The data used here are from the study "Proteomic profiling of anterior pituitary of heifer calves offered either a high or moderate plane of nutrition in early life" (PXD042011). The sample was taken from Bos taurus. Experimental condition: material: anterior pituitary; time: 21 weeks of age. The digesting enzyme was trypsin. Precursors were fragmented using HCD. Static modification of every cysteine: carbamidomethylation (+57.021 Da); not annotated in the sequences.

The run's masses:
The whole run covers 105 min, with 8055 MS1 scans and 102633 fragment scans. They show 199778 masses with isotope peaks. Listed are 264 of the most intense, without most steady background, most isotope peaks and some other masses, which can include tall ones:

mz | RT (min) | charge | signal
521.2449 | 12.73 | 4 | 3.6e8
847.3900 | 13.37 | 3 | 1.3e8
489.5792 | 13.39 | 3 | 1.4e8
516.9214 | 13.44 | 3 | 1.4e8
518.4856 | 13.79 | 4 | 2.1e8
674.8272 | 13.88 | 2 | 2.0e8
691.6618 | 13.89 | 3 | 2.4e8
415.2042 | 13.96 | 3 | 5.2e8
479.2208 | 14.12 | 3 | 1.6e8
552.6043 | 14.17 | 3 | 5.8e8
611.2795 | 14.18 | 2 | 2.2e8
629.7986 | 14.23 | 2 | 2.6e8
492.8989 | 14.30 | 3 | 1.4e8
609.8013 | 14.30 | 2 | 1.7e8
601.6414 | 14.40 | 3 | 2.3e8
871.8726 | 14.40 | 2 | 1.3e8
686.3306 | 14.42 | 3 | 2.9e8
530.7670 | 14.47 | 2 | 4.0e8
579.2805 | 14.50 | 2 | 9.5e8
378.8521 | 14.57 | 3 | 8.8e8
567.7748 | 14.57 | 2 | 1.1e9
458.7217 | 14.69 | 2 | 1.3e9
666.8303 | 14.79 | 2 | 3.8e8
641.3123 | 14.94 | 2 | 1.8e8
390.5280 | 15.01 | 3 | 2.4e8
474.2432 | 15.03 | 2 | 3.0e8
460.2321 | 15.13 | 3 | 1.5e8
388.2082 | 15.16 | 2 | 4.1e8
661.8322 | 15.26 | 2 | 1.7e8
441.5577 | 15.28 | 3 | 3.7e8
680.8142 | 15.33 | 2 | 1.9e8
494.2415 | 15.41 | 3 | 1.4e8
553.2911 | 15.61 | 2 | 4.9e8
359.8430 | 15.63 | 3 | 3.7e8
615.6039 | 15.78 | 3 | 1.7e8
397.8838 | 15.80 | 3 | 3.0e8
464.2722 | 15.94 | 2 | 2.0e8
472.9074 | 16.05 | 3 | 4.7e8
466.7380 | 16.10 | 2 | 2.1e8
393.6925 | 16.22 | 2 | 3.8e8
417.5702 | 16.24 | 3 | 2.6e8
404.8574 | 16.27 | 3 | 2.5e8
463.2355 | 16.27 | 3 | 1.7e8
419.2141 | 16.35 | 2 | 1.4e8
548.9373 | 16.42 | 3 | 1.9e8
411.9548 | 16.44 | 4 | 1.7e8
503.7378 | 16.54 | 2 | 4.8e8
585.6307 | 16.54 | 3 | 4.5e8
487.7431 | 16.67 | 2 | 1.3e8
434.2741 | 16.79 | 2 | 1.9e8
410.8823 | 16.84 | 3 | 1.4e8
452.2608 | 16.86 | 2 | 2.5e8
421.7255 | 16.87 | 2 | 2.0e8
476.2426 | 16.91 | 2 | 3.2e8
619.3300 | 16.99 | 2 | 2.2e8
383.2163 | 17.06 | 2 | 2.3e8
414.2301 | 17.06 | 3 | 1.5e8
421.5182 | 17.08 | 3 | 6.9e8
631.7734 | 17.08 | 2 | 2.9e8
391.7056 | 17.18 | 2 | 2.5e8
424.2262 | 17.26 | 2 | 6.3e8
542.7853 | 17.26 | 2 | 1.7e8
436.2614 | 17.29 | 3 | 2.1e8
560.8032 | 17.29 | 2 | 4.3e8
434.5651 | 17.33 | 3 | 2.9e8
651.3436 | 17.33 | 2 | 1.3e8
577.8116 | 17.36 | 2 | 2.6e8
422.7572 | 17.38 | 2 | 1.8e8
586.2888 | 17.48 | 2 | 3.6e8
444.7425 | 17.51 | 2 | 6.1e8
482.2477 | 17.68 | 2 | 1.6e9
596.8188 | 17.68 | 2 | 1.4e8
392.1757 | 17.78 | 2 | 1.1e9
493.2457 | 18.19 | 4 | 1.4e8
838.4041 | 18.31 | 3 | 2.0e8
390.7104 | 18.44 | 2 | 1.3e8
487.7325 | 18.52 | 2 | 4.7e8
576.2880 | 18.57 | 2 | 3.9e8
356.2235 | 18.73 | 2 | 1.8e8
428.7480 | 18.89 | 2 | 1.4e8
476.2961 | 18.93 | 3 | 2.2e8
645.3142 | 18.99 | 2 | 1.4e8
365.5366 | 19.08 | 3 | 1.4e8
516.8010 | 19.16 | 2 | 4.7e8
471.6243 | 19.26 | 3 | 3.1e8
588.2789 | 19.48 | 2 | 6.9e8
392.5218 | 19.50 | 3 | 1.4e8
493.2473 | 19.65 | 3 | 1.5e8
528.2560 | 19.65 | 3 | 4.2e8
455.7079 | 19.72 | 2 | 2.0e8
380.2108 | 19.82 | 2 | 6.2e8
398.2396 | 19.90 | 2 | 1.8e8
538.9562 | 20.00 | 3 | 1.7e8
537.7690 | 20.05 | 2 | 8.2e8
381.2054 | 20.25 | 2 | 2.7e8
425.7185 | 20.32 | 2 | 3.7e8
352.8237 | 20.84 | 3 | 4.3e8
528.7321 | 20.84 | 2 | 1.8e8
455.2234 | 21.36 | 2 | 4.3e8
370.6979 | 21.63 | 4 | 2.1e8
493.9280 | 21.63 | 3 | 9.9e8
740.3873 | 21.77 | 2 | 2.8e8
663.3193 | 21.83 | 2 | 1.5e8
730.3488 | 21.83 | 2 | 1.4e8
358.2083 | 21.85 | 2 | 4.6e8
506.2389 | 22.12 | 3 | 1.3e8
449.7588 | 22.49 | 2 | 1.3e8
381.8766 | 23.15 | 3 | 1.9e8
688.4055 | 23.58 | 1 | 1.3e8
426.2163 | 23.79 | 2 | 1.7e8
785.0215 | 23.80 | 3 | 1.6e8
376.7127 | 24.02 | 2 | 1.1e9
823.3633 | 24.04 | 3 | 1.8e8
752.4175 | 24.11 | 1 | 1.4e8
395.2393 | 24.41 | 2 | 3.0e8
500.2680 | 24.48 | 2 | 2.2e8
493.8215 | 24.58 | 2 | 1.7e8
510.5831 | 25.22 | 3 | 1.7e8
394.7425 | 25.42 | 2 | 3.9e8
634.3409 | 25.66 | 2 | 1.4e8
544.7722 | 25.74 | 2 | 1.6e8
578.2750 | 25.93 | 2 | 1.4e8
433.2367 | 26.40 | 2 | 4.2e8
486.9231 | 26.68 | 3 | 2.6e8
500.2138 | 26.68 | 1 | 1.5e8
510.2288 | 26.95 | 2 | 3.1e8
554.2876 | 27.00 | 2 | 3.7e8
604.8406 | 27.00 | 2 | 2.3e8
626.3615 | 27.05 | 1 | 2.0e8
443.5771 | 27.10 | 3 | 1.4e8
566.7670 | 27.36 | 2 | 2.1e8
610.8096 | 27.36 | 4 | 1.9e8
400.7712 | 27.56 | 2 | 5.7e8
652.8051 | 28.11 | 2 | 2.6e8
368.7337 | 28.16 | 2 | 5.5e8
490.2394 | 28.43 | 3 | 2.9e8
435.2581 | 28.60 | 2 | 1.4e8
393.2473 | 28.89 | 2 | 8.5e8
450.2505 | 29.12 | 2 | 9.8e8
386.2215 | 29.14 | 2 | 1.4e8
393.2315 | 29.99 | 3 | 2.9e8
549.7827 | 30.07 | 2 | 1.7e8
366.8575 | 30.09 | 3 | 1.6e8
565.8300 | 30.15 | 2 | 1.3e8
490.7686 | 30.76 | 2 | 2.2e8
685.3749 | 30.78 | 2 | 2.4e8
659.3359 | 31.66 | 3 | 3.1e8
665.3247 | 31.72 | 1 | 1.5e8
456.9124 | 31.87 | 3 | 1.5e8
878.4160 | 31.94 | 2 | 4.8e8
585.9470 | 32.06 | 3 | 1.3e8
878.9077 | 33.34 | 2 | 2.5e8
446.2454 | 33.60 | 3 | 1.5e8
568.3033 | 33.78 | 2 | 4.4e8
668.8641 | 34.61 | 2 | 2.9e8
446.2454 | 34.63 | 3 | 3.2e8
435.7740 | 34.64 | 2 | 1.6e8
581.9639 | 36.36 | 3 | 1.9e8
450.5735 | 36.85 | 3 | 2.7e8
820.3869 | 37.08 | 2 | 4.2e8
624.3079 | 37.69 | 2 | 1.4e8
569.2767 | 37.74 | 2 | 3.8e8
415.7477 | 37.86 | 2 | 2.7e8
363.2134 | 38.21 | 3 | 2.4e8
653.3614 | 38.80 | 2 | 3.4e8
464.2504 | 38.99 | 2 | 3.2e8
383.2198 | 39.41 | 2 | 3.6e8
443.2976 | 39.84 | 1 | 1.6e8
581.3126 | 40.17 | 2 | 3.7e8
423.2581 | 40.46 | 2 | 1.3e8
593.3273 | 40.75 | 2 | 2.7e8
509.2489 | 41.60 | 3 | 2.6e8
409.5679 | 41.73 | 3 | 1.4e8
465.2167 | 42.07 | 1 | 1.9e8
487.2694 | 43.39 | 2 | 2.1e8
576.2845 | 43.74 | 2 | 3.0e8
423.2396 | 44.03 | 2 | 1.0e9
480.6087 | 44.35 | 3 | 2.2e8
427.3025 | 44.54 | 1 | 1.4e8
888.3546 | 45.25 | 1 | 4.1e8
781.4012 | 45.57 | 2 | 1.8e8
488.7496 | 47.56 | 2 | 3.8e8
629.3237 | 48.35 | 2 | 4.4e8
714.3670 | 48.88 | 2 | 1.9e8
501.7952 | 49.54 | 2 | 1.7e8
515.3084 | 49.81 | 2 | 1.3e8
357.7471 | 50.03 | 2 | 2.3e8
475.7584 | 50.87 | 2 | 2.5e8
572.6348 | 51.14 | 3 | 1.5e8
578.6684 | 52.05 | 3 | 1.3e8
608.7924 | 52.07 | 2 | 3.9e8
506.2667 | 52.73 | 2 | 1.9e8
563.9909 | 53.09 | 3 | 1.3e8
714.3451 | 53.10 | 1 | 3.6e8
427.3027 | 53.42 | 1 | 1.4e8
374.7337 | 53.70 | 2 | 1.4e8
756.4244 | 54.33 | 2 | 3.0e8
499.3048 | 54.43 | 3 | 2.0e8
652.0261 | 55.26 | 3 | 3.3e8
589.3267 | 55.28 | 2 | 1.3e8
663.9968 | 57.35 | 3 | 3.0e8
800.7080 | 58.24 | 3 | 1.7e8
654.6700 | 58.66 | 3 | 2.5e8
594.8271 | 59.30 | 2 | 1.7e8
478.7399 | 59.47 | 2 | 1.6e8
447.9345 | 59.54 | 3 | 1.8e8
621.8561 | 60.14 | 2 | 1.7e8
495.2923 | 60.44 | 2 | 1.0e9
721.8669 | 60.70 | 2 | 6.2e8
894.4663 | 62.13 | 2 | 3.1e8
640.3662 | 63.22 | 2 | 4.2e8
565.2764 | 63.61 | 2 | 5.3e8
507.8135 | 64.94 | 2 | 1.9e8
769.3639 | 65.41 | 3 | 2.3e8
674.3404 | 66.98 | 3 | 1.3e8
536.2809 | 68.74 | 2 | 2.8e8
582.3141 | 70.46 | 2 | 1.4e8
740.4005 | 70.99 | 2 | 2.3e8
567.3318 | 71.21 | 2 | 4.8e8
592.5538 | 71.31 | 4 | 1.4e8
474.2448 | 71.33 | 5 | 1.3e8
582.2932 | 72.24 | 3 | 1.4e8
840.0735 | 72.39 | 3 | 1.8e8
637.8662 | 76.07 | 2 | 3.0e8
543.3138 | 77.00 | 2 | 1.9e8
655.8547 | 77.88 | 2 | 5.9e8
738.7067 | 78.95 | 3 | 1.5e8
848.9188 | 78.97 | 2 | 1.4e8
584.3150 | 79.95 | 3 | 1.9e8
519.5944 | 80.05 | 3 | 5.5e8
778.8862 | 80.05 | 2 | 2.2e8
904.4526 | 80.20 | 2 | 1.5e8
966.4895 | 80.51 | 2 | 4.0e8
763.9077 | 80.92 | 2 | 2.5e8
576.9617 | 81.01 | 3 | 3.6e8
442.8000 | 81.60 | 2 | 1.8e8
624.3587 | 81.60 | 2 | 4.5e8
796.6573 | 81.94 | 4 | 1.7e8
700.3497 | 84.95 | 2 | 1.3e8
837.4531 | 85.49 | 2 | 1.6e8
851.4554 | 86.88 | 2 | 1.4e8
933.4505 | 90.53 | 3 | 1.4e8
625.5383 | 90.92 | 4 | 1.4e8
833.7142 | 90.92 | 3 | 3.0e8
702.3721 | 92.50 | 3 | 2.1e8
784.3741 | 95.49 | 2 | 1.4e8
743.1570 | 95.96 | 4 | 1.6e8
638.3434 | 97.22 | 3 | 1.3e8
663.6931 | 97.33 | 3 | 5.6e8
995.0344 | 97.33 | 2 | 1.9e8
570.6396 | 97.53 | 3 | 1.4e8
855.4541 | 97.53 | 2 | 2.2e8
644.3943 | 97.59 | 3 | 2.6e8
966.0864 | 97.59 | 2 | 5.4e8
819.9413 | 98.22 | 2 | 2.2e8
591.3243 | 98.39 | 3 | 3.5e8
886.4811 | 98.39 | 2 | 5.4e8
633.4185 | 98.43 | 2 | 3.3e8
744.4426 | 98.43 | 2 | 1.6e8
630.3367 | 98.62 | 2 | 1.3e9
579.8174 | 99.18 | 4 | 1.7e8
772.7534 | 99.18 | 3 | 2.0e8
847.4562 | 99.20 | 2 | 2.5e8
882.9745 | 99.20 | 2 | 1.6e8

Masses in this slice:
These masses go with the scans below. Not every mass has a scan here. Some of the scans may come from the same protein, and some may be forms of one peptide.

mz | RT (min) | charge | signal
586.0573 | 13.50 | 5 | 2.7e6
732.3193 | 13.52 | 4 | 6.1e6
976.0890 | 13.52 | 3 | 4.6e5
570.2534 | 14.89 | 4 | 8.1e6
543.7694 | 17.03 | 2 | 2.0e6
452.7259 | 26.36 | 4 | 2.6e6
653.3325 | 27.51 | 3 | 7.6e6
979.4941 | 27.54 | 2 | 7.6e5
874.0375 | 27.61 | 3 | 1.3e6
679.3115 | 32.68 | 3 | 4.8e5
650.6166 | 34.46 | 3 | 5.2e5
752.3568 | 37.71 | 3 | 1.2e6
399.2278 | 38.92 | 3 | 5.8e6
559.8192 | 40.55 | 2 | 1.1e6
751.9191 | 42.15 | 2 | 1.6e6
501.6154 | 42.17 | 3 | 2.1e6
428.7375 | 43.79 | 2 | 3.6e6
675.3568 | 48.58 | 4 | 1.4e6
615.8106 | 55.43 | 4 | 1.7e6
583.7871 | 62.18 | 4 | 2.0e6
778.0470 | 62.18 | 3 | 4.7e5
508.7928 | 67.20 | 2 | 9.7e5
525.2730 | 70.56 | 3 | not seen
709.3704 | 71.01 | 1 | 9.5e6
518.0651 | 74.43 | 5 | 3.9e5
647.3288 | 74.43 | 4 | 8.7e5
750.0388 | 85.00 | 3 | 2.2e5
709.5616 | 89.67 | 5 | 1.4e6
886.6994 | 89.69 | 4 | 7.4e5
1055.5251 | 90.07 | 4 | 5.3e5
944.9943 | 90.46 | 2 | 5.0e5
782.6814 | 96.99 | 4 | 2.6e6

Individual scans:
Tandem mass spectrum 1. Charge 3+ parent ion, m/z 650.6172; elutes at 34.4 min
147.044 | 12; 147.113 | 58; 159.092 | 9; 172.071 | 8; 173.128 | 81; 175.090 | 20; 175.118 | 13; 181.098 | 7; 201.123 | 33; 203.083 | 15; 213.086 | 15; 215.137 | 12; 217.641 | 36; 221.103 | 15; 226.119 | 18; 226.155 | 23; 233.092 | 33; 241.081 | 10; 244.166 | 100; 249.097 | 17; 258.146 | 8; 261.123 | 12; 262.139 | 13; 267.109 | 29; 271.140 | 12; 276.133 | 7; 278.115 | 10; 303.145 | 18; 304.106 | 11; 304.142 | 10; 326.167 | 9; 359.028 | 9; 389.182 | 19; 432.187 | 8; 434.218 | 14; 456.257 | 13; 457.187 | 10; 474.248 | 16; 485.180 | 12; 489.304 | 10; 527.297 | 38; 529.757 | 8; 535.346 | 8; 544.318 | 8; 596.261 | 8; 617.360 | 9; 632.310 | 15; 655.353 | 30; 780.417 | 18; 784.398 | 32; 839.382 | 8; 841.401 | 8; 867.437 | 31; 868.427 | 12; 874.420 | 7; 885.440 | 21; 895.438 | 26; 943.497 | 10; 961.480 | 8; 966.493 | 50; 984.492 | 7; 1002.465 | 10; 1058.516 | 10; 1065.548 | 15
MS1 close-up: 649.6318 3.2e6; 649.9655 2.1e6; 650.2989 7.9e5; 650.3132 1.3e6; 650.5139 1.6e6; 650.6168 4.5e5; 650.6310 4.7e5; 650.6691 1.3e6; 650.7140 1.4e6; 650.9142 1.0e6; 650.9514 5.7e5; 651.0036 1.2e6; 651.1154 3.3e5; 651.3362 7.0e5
Ranked matches:
1) SLEWENPTEREDDSDK [highly likely, 90%]
From: Glycogen debranching enzyme (AGL, A0AAA9SJD1)
Ion assignments: {"y1 +K": 147.113, "y2 +D": 262.139, "y3²⁺ +S": 175.090, "y10²⁺": 596.261, "b2 +SL": 201.123, "a2": 173.128, "imm W": 159.092}
Apparently also in the isolation window: RVEAAQETVADYQQTIK/3 at m/z 650.67, with b4 456.257, y4 489.304, b5 527.297, y5 617.360, b6 655.353, b7 784.398, b8 885.440, y8 966.493

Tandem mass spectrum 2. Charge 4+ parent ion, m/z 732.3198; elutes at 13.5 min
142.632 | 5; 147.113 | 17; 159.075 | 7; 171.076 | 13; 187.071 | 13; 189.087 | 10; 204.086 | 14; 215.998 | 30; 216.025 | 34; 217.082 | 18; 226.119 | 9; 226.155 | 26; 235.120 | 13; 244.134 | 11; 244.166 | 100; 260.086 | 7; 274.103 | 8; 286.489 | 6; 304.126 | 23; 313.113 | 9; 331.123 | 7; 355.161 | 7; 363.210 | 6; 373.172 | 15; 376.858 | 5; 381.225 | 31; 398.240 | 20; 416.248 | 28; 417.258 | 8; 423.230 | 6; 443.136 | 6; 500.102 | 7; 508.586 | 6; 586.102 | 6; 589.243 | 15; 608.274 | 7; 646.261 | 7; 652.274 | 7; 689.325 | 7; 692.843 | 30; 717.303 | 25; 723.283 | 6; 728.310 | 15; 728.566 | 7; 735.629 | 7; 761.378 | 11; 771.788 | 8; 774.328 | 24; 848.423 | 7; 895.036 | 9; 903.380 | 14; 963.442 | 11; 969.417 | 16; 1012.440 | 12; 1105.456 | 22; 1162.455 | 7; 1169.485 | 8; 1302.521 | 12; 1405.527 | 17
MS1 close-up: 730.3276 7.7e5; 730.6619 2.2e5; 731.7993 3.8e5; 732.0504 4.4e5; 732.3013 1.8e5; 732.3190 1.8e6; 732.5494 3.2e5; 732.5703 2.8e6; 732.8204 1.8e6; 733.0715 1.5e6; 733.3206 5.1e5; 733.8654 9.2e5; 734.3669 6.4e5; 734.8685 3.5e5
Ranked matches:
1) KDESEGAGESDGAGDHPEPSRETGDATPK [highly likely, 90%]
From: A-kinase anchoring protein 12 (AKAP12, A0A3Q1MSB2)
Ion assignments: {"y1 +K": 147.113, "y2 +P": 244.166, "y4 +AT": 416.248, "y13²⁺": 692.843, "y14²⁺ +H": 761.378, "y20²⁺": 1012.440, "b3 +KDE": 373.172, "b5 +SE": 589.243, "b6 +G": 646.261, "b7 +A": 717.303, "b8 +G": 774.328, "b9 +E": 903.380, "b12 +SDG": 1162.455, "b15 +AGD": 1405.527, "b16²⁺ +H": 771.788, "b27³⁺": 895.036, "y2-H2O": 226.155, "y4-H2O": 398.240, "b2-H2O": 226.119, "b3-H2O": 355.161, "internal TG": 159.075, "internal EG": 187.071, "internal ES-CO": 189.087, "internal ES": 217.082, "internal HP": 235.120, "internal SDG": 260.086, "internal SEG": 274.103, "internal SDGA": 331.123}

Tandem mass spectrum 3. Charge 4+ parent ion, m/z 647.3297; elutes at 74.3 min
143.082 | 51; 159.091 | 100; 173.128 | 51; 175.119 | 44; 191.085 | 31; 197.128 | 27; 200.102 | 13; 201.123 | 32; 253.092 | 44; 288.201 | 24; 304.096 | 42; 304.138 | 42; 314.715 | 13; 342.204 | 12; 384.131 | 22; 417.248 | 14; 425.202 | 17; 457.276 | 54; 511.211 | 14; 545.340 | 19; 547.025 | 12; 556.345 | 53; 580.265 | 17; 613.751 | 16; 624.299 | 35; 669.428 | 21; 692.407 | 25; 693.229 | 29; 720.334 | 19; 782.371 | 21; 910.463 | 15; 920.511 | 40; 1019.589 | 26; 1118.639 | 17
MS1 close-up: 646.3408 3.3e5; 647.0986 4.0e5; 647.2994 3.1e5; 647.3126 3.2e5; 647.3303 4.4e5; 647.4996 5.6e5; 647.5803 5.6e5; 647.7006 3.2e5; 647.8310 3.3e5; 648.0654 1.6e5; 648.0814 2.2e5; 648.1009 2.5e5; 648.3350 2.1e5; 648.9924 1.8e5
Ranked matches:
1) NTHATTHNAYDLEVVDIFKIER [highly likely, 90%]
From: Poly [ADP-ribose] polymerase 1 (PARP1, P18493)
Ion assignments: {"y1 +R": 175.119, "y3 +IE": 417.248, "y4 +K": 545.340, "y5 +F": 692.407, "y7 +DI": 920.511, "y8 +V": 1019.589, "y9 +V": 1118.639, "b11²⁺": 613.751}

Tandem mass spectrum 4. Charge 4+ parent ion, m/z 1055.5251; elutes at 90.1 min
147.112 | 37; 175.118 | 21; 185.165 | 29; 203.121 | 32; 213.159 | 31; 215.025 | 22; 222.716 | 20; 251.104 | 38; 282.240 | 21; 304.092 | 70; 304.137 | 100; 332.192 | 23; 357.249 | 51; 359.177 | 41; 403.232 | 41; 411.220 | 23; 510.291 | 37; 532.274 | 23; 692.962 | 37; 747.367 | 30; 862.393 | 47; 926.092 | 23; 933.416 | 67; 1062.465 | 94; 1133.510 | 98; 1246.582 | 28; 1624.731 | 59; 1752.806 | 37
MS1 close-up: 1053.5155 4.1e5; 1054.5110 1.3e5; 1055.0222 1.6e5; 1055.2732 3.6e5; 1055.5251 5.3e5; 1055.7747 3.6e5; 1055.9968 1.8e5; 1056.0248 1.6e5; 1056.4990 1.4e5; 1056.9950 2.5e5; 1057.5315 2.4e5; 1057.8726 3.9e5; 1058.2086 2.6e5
Ranked matches:
1) LVESVIQTAVDRLGSTEETATDVQTQAQLAEADSQEAGQK via the M+2 peak [highly likely, 90%]
From: A-kinase anchoring protein 12 (AKAP12, A0A3Q1MSB2)
Ion assignments: {"y1 +K": 147.112, "y3 +GQ": 332.192, "y4 +A": 403.232, "y5 +E": 532.274, "y7 +SQ": 747.367, "y8 +D": 862.393, "y9 +A": 933.416, "y10 +E": 1062.465, "y11 +A": 1133.510, "y12 +L": 1246.582, "b2 +LV": 213.159, "b4-H2O": 411.220, "b5-H2O": 510.291, "a2": 185.165}

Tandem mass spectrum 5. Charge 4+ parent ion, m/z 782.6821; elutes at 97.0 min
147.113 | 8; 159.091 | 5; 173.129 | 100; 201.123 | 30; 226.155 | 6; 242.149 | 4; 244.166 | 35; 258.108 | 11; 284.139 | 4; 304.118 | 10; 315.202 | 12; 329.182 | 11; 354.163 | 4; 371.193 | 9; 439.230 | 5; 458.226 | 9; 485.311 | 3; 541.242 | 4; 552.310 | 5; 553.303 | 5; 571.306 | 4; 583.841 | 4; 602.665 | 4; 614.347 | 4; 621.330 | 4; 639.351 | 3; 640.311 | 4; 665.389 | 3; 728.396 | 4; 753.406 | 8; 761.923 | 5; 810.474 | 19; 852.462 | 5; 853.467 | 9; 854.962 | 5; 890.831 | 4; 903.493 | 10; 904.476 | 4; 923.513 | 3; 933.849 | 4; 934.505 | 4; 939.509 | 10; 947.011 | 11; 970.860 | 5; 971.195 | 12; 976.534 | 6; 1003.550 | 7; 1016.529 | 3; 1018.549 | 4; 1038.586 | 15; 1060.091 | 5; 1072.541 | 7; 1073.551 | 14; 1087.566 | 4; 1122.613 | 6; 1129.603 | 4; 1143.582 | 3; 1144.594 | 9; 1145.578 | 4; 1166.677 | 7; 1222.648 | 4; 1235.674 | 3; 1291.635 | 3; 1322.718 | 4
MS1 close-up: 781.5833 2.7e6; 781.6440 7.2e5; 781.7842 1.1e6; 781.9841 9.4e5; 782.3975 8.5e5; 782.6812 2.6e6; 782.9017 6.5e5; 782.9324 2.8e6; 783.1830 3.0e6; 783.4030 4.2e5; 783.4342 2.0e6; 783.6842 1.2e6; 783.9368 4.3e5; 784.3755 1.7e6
Ranked matches:
1) SLQELLSTHLLSPWGAEVKVEPVEAVAPK [almost certain, 99%]
From: a variant or close relative of Poly [ADP-ribose] polymerase 1 (PARP1, P18493)
Ion assignments: {"y1 +K": 147.113, "y2 +P": 244.166, "y3 +A": 315.202, "y5 +AV": 485.311, "y6 +E": 614.347, "y8 +PV": 810.474, "y9 +E": 939.509, "y10 +V": 1038.586, "y11 +K": 1166.677, "y11²⁺": 583.841, "y15²⁺": 761.923, "y16²⁺ +W": 854.962, "y17²⁺ +P": 903.493, "y17³⁺": 602.665, "y18²⁺ +S": 947.011, "y19²⁺ +L": 1003.550, "y20²⁺ +L": 1060.091, "y23²⁺ +STH": 1222.648, "y25³⁺ +LL": 890.831, "y26³⁺ +E": 933.849, "y27³⁺ +Q": 976.534, "b2 +SL": 201.123, "b3 +Q": 329.182, "b4 +E": 458.226, "b5 +L": 571.306, "b10": 1122.613, "b12 +LS": 1322.718, "y2-H2O": 226.155, "b5-H2O": 553.303, "b7-H2O": 753.406, "a2": 173.129, "internal LQ": 242.149, "internal QE": 258.108, "internal PW": 284.139, "internal LQE": 371.193, "internal LSTH": 439.230, "internal PWGAE": 541.242, "internal PWGAEV": 640.311, "imm W": 159.091}

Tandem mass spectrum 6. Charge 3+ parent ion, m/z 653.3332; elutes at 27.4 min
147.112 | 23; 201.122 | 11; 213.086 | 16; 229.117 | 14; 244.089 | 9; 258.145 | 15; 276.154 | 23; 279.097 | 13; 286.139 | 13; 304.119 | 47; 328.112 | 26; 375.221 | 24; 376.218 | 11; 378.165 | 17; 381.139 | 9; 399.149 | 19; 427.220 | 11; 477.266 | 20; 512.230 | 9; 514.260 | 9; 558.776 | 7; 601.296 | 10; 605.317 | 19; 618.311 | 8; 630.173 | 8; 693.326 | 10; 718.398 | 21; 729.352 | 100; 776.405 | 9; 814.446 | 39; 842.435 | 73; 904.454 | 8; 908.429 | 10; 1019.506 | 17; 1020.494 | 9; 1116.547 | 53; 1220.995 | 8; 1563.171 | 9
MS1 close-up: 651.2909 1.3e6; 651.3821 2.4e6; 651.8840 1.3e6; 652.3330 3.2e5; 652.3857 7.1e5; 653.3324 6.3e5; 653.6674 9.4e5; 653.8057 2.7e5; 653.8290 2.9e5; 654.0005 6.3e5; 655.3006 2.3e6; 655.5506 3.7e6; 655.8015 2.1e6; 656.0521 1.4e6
Ranked matches:
1) VREESQLPDDAIQTTQK [almost certain, 99%]
From: A-kinase anchoring protein 12 (AKAP12, A0A3Q1MSB2)
Ion assignments: {"y1 +K": 147.112, "y3 +TQ": 376.218, "y4 +T": 477.266, "y5 +Q": 605.317, "y6 +I": 718.398, "y9 +DDA": 1019.506, "y10 +P": 1116.547, "y10²⁺": 558.776, "b4": 514.260, "b5 +S": 601.296, "b6 +Q": 729.352, "b7 +L": 842.435, "y2-NH3": 258.145, "internal PD": 213.086, "internal PDD": 328.112, "internal PDDA": 399.149, "internal PDDAI": 512.230}

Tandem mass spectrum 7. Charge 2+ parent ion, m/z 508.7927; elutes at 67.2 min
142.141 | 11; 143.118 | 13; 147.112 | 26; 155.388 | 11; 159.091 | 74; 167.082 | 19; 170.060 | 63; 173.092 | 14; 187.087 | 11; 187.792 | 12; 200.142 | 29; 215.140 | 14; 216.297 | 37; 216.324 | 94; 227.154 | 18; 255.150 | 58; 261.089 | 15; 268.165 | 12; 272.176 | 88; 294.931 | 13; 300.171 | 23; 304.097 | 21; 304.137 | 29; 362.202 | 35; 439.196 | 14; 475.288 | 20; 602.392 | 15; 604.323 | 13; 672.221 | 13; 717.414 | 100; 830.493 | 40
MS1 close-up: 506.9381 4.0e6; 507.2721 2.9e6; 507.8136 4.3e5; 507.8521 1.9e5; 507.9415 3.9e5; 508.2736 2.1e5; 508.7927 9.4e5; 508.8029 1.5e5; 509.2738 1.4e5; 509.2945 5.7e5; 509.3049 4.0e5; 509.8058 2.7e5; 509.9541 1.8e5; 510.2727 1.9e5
Ranked matches:
1) WLLELSQK [almost certain, 99%]
From: Glycogen debranching enzyme (AGL, A0AAA9SJD1)
Ion assignments: {"y1 +K": 147.112, "y3 +SQ": 362.202, "y4 +L": 475.288, "y5 +E": 604.323, "y6 +L": 717.414, "y7 +L": 830.493, "b2 +WL": 300.171, "a2": 272.176, "imm W": 159.091}

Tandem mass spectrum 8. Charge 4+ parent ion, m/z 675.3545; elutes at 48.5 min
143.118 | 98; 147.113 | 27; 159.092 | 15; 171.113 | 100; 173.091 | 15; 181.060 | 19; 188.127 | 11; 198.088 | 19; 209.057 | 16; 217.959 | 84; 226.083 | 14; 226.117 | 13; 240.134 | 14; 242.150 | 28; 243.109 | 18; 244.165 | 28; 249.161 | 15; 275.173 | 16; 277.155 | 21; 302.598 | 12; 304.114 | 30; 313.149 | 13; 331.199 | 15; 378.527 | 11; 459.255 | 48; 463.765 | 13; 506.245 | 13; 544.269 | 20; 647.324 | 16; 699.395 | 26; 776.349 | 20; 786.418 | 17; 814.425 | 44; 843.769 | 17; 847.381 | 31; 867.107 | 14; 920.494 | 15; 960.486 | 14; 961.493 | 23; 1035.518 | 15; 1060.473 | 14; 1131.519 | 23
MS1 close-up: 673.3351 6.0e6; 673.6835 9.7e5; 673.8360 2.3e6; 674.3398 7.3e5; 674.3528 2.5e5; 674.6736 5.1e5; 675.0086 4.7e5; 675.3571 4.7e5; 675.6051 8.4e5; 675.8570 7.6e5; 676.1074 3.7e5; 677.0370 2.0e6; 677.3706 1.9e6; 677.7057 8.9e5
Ranked matches:
1) VAATSIEGSRVDDQRLEEVALPSQK [highly likely, 90%]
From: A-kinase anchoring protein 12 (AKAP12, A0A3Q1MSB2)
Ion assignments: {"y1 +K": 147.113, "y2 +Q": 275.173, "y4 +PS": 459.255, "y12²⁺": 699.395, "y14²⁺ +DD": 814.425, "y24³⁺": 867.107, "b2 +VA": 171.113, "b3 +A": 242.150, "y3-NH3²⁺": 173.091, "a2": 143.118, "internal PSQ": 313.149}

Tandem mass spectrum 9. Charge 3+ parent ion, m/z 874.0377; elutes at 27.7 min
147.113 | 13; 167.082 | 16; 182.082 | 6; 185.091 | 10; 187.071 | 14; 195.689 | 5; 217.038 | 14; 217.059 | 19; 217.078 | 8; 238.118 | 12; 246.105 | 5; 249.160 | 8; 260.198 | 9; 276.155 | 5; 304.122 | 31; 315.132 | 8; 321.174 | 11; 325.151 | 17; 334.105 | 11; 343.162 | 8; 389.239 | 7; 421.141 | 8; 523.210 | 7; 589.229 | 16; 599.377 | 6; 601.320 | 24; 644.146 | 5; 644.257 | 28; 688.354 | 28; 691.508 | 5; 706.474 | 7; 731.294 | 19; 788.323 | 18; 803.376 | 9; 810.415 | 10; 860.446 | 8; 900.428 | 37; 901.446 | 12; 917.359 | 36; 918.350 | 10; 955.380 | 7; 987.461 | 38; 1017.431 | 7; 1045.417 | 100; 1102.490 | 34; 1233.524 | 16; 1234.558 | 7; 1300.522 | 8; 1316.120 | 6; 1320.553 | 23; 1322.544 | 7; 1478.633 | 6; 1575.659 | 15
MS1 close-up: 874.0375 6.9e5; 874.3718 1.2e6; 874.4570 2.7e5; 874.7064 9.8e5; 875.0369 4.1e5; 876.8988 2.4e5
Ranked matches:
1) RGGDEESGEQPSASMDSPDSPDELK [almost certain, 99%]
From: A-kinase anchoring protein 12 (AKAP12, A0A3Q1MSB2)
Ion assignments: {"y1 +K": 147.113, "y2 +L": 260.198, "y3 +E": 389.239, "y5 +PD": 601.320, "y6 +S": 688.354, "y7 +D": 803.376, "y8 +P": 900.428, "y9 +S": 987.461, "y10 +D": 1102.490, "y11 +M": 1233.524, "y12 +S": 1320.553, "y14 +SA": 1478.633, "y15 +P": 1575.659, "b6": 644.257, "b7 +S": 731.294, "b8 +G": 788.323, "b9 +E": 917.359, "b10 +Q": 1045.417, "b10²⁺": 523.210, "b13 +PSA": 1300.522, "internal PS-H2O": 167.082, "internal PS": 185.091, "internal GE": 187.071, "internal SMD": 334.105, "internal PSAS": 343.162, "internal SMDS": 421.141, "internal PSASMD": 589.229}

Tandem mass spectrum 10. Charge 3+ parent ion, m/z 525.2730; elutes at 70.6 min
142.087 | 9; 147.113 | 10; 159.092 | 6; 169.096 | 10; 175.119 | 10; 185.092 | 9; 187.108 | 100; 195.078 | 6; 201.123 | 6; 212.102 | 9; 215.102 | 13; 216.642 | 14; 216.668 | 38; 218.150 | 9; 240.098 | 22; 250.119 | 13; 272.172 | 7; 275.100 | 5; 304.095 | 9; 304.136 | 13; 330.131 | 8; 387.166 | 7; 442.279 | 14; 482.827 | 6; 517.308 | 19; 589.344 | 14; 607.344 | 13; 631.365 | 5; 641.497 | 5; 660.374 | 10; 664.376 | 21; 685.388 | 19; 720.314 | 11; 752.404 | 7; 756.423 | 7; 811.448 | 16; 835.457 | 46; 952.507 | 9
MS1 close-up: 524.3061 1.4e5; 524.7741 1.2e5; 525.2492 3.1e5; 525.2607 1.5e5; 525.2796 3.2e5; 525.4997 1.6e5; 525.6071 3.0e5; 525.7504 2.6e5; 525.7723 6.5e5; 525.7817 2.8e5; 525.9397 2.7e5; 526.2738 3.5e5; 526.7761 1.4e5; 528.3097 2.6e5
Ranked matches: unknown

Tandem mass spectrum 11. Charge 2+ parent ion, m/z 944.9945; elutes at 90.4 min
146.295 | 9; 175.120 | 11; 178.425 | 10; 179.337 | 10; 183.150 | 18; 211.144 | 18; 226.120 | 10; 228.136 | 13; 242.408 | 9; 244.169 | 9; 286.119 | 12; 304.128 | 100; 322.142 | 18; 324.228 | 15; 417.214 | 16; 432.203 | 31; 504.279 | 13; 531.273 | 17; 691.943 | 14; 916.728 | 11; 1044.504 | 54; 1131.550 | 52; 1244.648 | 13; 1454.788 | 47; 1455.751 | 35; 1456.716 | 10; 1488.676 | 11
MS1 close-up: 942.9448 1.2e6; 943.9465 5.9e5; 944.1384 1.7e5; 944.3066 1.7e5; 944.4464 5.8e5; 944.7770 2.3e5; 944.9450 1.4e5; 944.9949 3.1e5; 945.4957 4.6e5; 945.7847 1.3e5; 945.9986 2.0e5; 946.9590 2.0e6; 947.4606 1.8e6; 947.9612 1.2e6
Ranked matches:
1) FSSLPLLSPSLTDVPCR [almost certain, 99%]
From: Glycogen debranching enzyme (AGL, A0AAA9SJD1)
Ion assignments: {"y1 +R": 175.120, "y3 +PC": 432.203, "y4 +V": 531.273, "y9": 1044.504, "y10 +S": 1131.550, "y11 +L": 1244.648, "y13 +PL": 1454.788, "b3 +FSS": 322.142, "b3-H2O": 304.128, "b4-H2O": 417.214, "internal LP-CO": 183.150, "internal LP": 211.144, "internal LPL": 324.228}

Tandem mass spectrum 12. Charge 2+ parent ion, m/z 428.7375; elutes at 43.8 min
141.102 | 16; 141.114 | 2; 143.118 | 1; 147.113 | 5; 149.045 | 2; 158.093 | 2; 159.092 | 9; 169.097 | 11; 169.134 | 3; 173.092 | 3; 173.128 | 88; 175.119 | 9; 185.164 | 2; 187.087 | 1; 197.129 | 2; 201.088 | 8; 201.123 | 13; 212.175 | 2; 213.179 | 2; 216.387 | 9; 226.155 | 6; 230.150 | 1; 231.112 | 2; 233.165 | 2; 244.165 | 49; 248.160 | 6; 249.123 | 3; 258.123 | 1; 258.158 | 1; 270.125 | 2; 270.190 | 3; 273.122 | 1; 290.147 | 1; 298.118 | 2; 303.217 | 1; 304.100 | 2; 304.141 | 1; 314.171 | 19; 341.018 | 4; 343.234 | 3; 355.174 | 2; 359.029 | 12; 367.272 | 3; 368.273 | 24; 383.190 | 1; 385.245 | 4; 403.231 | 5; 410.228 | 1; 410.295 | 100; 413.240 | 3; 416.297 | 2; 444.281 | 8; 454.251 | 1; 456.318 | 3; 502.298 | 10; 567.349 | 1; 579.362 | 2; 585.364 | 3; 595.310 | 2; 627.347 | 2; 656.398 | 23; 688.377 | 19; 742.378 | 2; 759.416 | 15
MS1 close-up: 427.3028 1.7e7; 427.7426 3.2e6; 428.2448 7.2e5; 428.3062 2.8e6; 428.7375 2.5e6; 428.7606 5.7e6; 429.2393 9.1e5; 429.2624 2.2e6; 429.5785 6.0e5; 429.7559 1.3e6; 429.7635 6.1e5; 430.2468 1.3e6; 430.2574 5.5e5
Ranked matches:
1) PAWVLDR [almost certain, 99%]
From: Glycogen debranching enzyme (AGL, A0AAA9SJD1)
Ion assignments: {"y1 +R": 175.119, "y2 +D": 290.147, "y3 +L": 403.231, "y4 +V": 502.298, "y5 +W": 688.377, "y6 +A": 759.416, "b2 +PA": 169.097, "b3 +W": 355.174, "y1-NH3": 158.093, "y2-NH3": 273.122, "a2": 141.102, "imm W": 159.092}

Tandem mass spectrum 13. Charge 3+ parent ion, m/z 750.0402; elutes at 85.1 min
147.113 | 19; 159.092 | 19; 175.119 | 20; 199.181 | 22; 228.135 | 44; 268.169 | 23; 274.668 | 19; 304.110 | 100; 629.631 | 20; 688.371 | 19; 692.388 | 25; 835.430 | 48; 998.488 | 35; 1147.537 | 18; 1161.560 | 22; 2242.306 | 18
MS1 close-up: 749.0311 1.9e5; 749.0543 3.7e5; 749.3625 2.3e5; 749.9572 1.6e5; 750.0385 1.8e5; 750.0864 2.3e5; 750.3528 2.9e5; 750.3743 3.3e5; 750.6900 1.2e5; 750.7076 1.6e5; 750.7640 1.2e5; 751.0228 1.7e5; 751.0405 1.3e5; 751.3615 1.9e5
Ranked matches:
1) LNLQQAGSFQYYFLQGNEK [highly likely, 90%]
From: Glycogen debranching enzyme (AGL, A0AAA9SJD1)
Ion assignments: {"y1 +K": 147.113, "y6": 688.371, "y7 +F": 835.430, "y8 +Y": 998.488, "y9 +Y": 1161.560, "b2 +LN": 228.135}

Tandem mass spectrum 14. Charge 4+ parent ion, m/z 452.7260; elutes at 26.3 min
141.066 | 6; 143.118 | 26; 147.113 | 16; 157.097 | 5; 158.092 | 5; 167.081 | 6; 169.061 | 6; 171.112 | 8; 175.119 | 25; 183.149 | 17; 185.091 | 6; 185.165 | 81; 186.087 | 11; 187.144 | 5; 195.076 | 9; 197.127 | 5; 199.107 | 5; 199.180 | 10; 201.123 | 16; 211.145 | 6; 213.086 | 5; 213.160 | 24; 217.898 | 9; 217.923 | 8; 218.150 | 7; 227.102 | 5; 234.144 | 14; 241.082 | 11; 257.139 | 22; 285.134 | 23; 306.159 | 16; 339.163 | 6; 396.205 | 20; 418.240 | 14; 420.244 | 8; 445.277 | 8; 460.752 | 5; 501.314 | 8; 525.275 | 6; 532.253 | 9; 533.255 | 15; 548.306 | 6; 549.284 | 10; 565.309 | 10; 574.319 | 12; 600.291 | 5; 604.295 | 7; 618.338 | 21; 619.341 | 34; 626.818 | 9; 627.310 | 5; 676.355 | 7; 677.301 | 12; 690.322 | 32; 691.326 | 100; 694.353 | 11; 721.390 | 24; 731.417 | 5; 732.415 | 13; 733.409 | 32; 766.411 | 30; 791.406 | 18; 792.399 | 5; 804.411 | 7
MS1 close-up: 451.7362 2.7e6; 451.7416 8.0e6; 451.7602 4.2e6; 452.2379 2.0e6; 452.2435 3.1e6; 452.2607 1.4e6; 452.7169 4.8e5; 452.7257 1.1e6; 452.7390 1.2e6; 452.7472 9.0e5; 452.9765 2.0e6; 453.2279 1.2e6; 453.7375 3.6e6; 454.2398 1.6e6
Ranked matches:
1) EESPLSTGEHAHLSVSK [more likely than not, 80%]
From: A-kinase anchoring protein 12 (AKAP12, A0A3Q1MSB2), if the peptide is right
Ion assignments: {"y1 +K": 147.113, "y2 +S": 234.144, "y4 +SV": 420.244, "y12²⁺": 626.818, "y15-H2O²⁺": 766.411, "b2-H2O": 241.082}

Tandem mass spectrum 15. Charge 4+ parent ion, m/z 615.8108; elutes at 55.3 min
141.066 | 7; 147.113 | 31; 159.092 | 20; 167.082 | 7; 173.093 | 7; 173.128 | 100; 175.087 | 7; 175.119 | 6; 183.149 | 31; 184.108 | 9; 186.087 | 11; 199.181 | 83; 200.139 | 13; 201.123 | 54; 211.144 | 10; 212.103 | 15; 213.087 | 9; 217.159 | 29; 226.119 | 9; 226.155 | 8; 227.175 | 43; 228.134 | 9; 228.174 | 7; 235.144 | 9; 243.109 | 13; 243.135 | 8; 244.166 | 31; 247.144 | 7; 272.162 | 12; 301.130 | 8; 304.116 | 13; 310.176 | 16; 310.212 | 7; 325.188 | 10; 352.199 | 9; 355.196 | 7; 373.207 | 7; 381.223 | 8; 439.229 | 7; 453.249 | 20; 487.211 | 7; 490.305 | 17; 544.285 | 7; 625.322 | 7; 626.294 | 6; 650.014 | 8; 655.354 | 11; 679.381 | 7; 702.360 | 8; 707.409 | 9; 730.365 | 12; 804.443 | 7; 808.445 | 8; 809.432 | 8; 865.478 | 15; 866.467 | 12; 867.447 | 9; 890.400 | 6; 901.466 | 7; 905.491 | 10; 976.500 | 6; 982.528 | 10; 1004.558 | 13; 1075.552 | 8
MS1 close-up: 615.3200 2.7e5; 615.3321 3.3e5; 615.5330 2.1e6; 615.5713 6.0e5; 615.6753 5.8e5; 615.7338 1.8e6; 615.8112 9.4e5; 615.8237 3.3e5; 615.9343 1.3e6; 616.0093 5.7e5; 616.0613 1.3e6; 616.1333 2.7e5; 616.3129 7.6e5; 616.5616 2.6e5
Ranked matches:
1) KVVYPDKPQLGMVDCWYHPK [highly likely, 90%]
From: Poly [ADP-ribose] polymerase 1 (PARP1, P18493)
Ion assignments: {"y1 +K": 147.113, "y2 +P": 244.166, "y3 +H": 381.223, "y4 +Y": 544.285, "y5 +W": 730.365, "y6 +C": 890.400, "b2 +KV": 228.174, "b4 +VY": 490.305, "y2-H2O": 226.155, "b2-NH3": 211.144, "b3-NH3": 310.212, "imm W": 159.092}

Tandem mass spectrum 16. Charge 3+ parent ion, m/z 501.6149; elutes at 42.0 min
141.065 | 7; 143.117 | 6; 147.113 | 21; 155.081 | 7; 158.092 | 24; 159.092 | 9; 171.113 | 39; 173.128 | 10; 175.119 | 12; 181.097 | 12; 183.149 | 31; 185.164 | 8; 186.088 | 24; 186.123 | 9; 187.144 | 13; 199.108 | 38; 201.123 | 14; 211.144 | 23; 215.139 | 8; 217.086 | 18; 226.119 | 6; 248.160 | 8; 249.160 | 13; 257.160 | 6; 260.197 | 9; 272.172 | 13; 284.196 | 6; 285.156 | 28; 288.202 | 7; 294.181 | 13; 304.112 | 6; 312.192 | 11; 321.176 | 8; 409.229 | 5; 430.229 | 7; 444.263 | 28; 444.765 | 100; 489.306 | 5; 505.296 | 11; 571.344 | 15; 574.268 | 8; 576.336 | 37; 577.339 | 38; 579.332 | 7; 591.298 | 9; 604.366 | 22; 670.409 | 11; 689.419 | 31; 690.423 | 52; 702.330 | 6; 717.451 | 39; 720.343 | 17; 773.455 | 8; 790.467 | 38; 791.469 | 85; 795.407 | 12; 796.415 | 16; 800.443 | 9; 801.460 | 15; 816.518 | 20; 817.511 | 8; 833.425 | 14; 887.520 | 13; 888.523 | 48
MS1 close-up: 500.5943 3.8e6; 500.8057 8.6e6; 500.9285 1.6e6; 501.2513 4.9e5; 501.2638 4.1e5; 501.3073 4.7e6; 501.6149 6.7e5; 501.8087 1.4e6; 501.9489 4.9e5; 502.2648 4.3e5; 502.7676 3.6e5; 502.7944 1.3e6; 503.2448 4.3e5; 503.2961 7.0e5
Ranked matches:
1) KITEVVLEEDVTK [highly likely, 90%]
From: A-kinase anchoring protein 12 (AKAP12, A0A3Q1MSB2)
Ion assignments: {"y1 +K": 147.113, "y2 +T": 248.160, "y5 +EDV": 591.298, "y6 +E": 720.343, "y7 +L": 833.425, "b5": 571.344, "b6 +V": 670.409, "y5-NH3": 574.268, "y6-H2O": 702.330}
Apparently also in the isolation window: IPTISTQLK/2 at m/z 500.81, with b2 211.144, y2 260.197, b3 312.192, y4 489.306, y5 576.336, y6 689.419, y7 790.467, y8 887.520

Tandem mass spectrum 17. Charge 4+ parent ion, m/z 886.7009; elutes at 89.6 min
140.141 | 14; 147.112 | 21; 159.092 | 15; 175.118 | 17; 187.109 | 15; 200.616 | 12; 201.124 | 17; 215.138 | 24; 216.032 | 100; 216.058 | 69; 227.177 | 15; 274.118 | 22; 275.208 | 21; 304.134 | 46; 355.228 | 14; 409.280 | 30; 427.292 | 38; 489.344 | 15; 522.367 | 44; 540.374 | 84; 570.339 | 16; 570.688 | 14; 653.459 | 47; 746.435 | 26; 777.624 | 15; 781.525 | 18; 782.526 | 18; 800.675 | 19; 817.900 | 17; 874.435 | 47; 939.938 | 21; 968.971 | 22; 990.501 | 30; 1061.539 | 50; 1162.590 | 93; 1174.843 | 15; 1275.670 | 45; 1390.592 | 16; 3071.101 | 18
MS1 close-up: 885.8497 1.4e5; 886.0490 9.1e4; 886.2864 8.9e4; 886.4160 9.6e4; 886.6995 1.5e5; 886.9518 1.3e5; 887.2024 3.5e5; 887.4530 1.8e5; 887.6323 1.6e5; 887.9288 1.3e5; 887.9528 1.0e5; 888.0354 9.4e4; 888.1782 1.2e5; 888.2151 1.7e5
Ranked matches:
1) REELGFRPEFSASQLMGFSVLTAEDQETLKK [highly likely, 90%]
From: a variant or close relative of Poly [ADP-ribose] polymerase 1 (PARP1, P18493)
Ion assignments: {"y1 +K": 147.112, "y2 +K": 275.208, "y4 +TL": 489.344, "y6 +QE": 746.435, "y8 +ED": 990.501, "y9 +A": 1061.539, "y10 +T": 1162.590, "y11 +L": 1275.670, "b14²⁺": 817.900, "b15²⁺ +L": 874.435}

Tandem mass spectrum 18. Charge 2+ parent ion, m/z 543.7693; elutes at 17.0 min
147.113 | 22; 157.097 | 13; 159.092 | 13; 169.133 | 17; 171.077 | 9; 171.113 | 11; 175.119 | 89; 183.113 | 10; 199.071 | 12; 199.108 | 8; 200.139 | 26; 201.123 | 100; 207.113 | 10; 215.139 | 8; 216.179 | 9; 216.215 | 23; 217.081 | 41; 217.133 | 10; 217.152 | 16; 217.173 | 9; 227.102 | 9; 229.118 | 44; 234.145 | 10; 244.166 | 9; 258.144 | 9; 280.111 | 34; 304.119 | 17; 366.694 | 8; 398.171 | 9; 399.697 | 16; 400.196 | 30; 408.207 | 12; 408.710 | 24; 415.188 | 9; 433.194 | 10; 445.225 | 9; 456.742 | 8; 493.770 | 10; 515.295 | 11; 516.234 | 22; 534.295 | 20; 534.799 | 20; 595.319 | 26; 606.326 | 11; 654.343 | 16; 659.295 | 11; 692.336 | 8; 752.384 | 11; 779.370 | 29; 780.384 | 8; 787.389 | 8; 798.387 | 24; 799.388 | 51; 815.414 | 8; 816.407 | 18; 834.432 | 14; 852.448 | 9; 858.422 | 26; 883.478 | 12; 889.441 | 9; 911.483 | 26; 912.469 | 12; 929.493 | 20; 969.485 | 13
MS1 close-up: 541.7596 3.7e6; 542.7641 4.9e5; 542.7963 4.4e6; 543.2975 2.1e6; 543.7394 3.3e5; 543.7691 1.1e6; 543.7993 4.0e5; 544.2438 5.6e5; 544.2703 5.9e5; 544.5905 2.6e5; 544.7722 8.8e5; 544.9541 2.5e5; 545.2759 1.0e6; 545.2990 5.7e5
Ranked matches:
1) DLAKPEPTES [almost certain, 99%]
From: A-kinase anchoring protein 12 (AKAP12, A0A3Q1MSB2)
Ion assignments: {"y4": 433.194, "y6 +PE": 659.295, "y7 +K": 787.389, "y8 +A": 858.422, "b2 +DL": 229.118, "b6": 654.343, "b8 +PT": 852.448, "y2-H2O": 217.081, "y4-H2O": 415.188, "b8-H2O": 834.432, "a2": 201.123}

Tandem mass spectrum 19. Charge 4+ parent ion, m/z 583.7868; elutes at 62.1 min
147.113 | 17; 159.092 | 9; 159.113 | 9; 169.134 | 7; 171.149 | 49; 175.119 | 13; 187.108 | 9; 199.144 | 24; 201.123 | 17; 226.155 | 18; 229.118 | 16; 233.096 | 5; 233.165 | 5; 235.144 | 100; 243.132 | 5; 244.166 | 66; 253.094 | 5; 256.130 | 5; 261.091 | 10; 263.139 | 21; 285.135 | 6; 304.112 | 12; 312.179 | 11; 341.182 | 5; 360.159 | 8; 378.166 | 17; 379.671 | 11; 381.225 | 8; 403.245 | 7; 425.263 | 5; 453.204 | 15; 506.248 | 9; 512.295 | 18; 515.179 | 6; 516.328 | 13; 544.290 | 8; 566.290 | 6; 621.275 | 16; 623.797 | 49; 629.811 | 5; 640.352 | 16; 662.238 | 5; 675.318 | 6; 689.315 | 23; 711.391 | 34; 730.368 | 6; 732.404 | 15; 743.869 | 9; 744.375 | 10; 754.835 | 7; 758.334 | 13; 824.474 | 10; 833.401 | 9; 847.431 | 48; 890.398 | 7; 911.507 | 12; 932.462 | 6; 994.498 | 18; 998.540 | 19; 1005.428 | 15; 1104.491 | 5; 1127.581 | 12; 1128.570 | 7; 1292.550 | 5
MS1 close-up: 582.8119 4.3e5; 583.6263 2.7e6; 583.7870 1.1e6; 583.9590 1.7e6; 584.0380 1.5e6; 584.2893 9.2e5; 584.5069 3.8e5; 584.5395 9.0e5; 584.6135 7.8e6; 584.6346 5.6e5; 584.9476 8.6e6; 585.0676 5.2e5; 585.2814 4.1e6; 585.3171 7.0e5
Compared with scan 15, the neutral mass is about 128.10 Da lighter. The peaks in common include that scan's y1, y2, y3, y4, y5 and y6.
Ranked matches:
1) VVYPDKPQLGMVDCWYHPK [almost certain, 99%]
From: Poly [ADP-ribose] polymerase 1 (PARP1, P18493)
Ion assignments: {"y1 +K": 147.113, "y2 +P": 244.166, "y3 +H": 381.225, "y4 +Y": 544.290, "y5 +W": 730.368, "y6 +C": 890.398, "y7 +D": 1005.428, "y8 +V": 1104.491, "y10 +GM": 1292.550, "b2 +VV": 199.144, "y2-H2O": 226.155, "a2": 171.149, "internal PDK": 341.182, "internal PDKPQ": 566.290, "imm W": 159.092}
Apparently also in the isolation window: YVDLMESSIAQSIHR/3 at m/z 583.63, with y1 175.119, b2 263.139, y2 312.179, b3 378.166, y3 425.263, y4 512.295, y5 640.352, y6 711.391, y7 824.474, y8 911.507, y9 998.540, y10 1127.581

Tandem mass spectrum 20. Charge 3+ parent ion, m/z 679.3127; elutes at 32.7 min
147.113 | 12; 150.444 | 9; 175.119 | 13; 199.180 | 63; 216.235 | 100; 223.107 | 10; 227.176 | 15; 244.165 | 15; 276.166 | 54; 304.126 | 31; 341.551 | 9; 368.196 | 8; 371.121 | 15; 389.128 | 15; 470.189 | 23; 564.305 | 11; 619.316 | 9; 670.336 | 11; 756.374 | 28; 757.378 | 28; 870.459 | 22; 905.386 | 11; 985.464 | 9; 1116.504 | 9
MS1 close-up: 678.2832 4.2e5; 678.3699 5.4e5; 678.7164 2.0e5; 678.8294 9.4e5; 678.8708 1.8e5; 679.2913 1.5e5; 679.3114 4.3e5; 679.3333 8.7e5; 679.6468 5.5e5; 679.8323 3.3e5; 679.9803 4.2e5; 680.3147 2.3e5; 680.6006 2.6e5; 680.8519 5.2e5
Ranked matches:
1) LIYSSGGEDETGHDALDTR [highly likely, 90%]
From: ADAM metallopeptidase domain 22 (ADAM22, F1MY31)
Ion assignments: {"y1 +R": 175.119, "y2 +T": 276.166, "y9": 985.464, "y17²⁺": 905.386, "b2 +LI": 227.176, "b5 +YSS": 564.305, "a2": 199.180}

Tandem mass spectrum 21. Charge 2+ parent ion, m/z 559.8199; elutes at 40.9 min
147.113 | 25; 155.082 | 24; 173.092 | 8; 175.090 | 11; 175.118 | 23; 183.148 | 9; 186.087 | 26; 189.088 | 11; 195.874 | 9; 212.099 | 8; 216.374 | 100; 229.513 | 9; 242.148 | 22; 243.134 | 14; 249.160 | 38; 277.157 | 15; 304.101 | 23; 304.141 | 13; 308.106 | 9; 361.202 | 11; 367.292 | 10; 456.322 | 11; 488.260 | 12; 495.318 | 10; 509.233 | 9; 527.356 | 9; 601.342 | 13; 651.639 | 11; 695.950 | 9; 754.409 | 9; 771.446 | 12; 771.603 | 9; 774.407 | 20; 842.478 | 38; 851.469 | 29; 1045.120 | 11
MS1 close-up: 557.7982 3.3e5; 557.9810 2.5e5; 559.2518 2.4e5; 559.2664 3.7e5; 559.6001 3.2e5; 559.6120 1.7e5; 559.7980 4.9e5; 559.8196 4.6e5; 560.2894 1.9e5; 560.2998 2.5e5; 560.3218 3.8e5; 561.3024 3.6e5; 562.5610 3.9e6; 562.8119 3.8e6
Ranked matches:
1) LYAGLIQGQR [almost certain, 99%]
From: MMAA protein (MMAA, A6QQI8)
Ion assignments: {"y1 +R": 175.118, "y4 +QGQ": 488.260, "y5 +I": 601.342, "y7 +GL": 771.446, "y8 +A": 842.478, "b2 +LY": 277.157, "y7-NH3": 754.409, "a2": 249.160, "internal AGL": 242.148}

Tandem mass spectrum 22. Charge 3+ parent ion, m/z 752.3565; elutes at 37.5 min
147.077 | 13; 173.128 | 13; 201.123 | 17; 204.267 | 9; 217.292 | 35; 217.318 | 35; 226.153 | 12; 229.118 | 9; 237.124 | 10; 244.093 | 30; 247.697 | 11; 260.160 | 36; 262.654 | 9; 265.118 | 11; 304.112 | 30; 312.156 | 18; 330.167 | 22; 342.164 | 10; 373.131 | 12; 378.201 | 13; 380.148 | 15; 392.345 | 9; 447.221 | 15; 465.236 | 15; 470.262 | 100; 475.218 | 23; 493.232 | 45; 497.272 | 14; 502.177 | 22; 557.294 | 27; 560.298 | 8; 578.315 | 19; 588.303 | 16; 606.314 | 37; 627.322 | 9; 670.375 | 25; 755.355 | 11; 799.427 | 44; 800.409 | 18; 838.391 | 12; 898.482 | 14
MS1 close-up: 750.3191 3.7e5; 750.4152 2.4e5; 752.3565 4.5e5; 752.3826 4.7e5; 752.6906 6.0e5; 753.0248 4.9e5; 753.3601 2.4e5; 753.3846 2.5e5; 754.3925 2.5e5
Ranked matches:
1) DQEEPKAEAEETVELSPPEK [highly likely, 90%]
From: A-kinase anchoring protein 12 (AKAP12, A0A3Q1MSB2)
Ion assignments: {"y4": 470.262, "y5 +S": 557.294, "y6 +L": 670.375, "y7 +E": 799.427, "y8 +V": 898.482, "b2 +DQ": 244.093, "b3 +E": 373.131, "b4 +E": 502.177, "internal ETV-H2O": 312.156, "internal ETV": 330.167, "internal PKAEA": 497.272}

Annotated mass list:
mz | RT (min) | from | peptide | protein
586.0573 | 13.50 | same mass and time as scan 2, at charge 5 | KDESEGAGESDGAGDHPEPSRETGDATPK | AKAP12
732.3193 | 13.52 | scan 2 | KDESEGAGESDGAGDHPEPSRETGDATPK | AKAP12
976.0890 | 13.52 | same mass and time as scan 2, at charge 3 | KDESEGAGESDGAGDHPEPSRETGDATPK | AKAP12
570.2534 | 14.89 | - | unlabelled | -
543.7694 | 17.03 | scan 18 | DLAKPEPTES | AKAP12
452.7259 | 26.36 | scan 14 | EESPLSTGEHAHLSVSK (uncertain) | AKAP12, if the peptide is right
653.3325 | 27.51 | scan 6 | VREESQLPDDAIQTTQK | AKAP12
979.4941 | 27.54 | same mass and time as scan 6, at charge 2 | VREESQLPDDAIQTTQK | AKAP12
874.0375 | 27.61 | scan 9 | RGGDEESGEQPSASMDSPDSPDELK | AKAP12
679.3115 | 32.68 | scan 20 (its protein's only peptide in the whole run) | LIYSSGGEDETGHDALDTR | ADAM22 (rests on one peptide)
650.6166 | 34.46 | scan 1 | SLEWENPTEREDDSDK | AGL
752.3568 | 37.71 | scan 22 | DQEEPKAEAEETVELSPPEK | AKAP12
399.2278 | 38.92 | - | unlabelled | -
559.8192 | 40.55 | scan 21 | LYAGLIQGQR | MMAA
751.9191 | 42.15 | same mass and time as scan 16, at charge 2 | KITEVVLEEDVTK | AKAP12
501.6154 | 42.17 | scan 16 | KITEVVLEEDVTK | AKAP12
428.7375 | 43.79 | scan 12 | PAWVLDR | AGL
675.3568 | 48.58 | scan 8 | VAATSIEGSRVDDQRLEEVALPSQK | AKAP12
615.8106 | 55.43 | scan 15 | KVVYPDKPQLGMVDCWYHPK | PARP1
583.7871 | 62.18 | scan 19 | VVYPDKPQLGMVDCWYHPK | PARP1
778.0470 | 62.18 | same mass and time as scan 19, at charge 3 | VVYPDKPQLGMVDCWYHPK | PARP1
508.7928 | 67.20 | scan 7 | WLLELSQK | AGL
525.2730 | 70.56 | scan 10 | unlabelled | -
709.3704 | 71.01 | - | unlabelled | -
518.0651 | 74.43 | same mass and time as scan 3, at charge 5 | NTHATTHNAYDLEVVDIFKIER | PARP1
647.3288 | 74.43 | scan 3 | NTHATTHNAYDLEVVDIFKIER | PARP1
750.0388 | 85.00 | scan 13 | LNLQQAGSFQYYFLQGNEK | AGL
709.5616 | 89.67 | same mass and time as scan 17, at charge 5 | REELGFRPEFSASQLMGFSVLTAEDQETLKK | a variant or close relative of PARP1
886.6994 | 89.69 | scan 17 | REELGFRPEFSASQLMGFSVLTAEDQETLKK | a variant or close relative of PARP1
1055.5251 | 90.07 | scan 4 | LVESVIQTAVDRLGSTEETATDVQTQAQLAEADSQEAGQK via the M+2 peak | AKAP12
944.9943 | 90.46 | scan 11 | FSSLPLLSPSLTDVPCR | AGL
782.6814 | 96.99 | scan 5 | SLQELLSTHLLSPWGAEVKVEPVEAVAPK | a variant or close relative of PARP1

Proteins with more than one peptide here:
- Scans 1, 7, 11, 12 and 13: 5 peptides of Glycogen debranching enzyme (AGL, A0AAA9SJD1). These scans cover residues 64-79, 83-101, 246-252, 1053-1069 and 1296-1303 of its 1579 residues.
- Scans 2, 4, 6, 8, 9, 16, 18 and 22: 8 peptides of A-kinase anchoring protein 12 (AKAP12, A0A3Q1MSB2). These scans cover residues 189-217, 400-419, 510-534, 1016-1032, 1261-1273, 1512-1551, 1605-1629 and 1731-1740 of its 1740 residues. Scan 14 may belong here too.
- Scans 3, 5, 15, 17 and 19: 5 peptides of Poly [ADP-ribose] polymerase 1 (PARP1, P18493) or of its close relatives.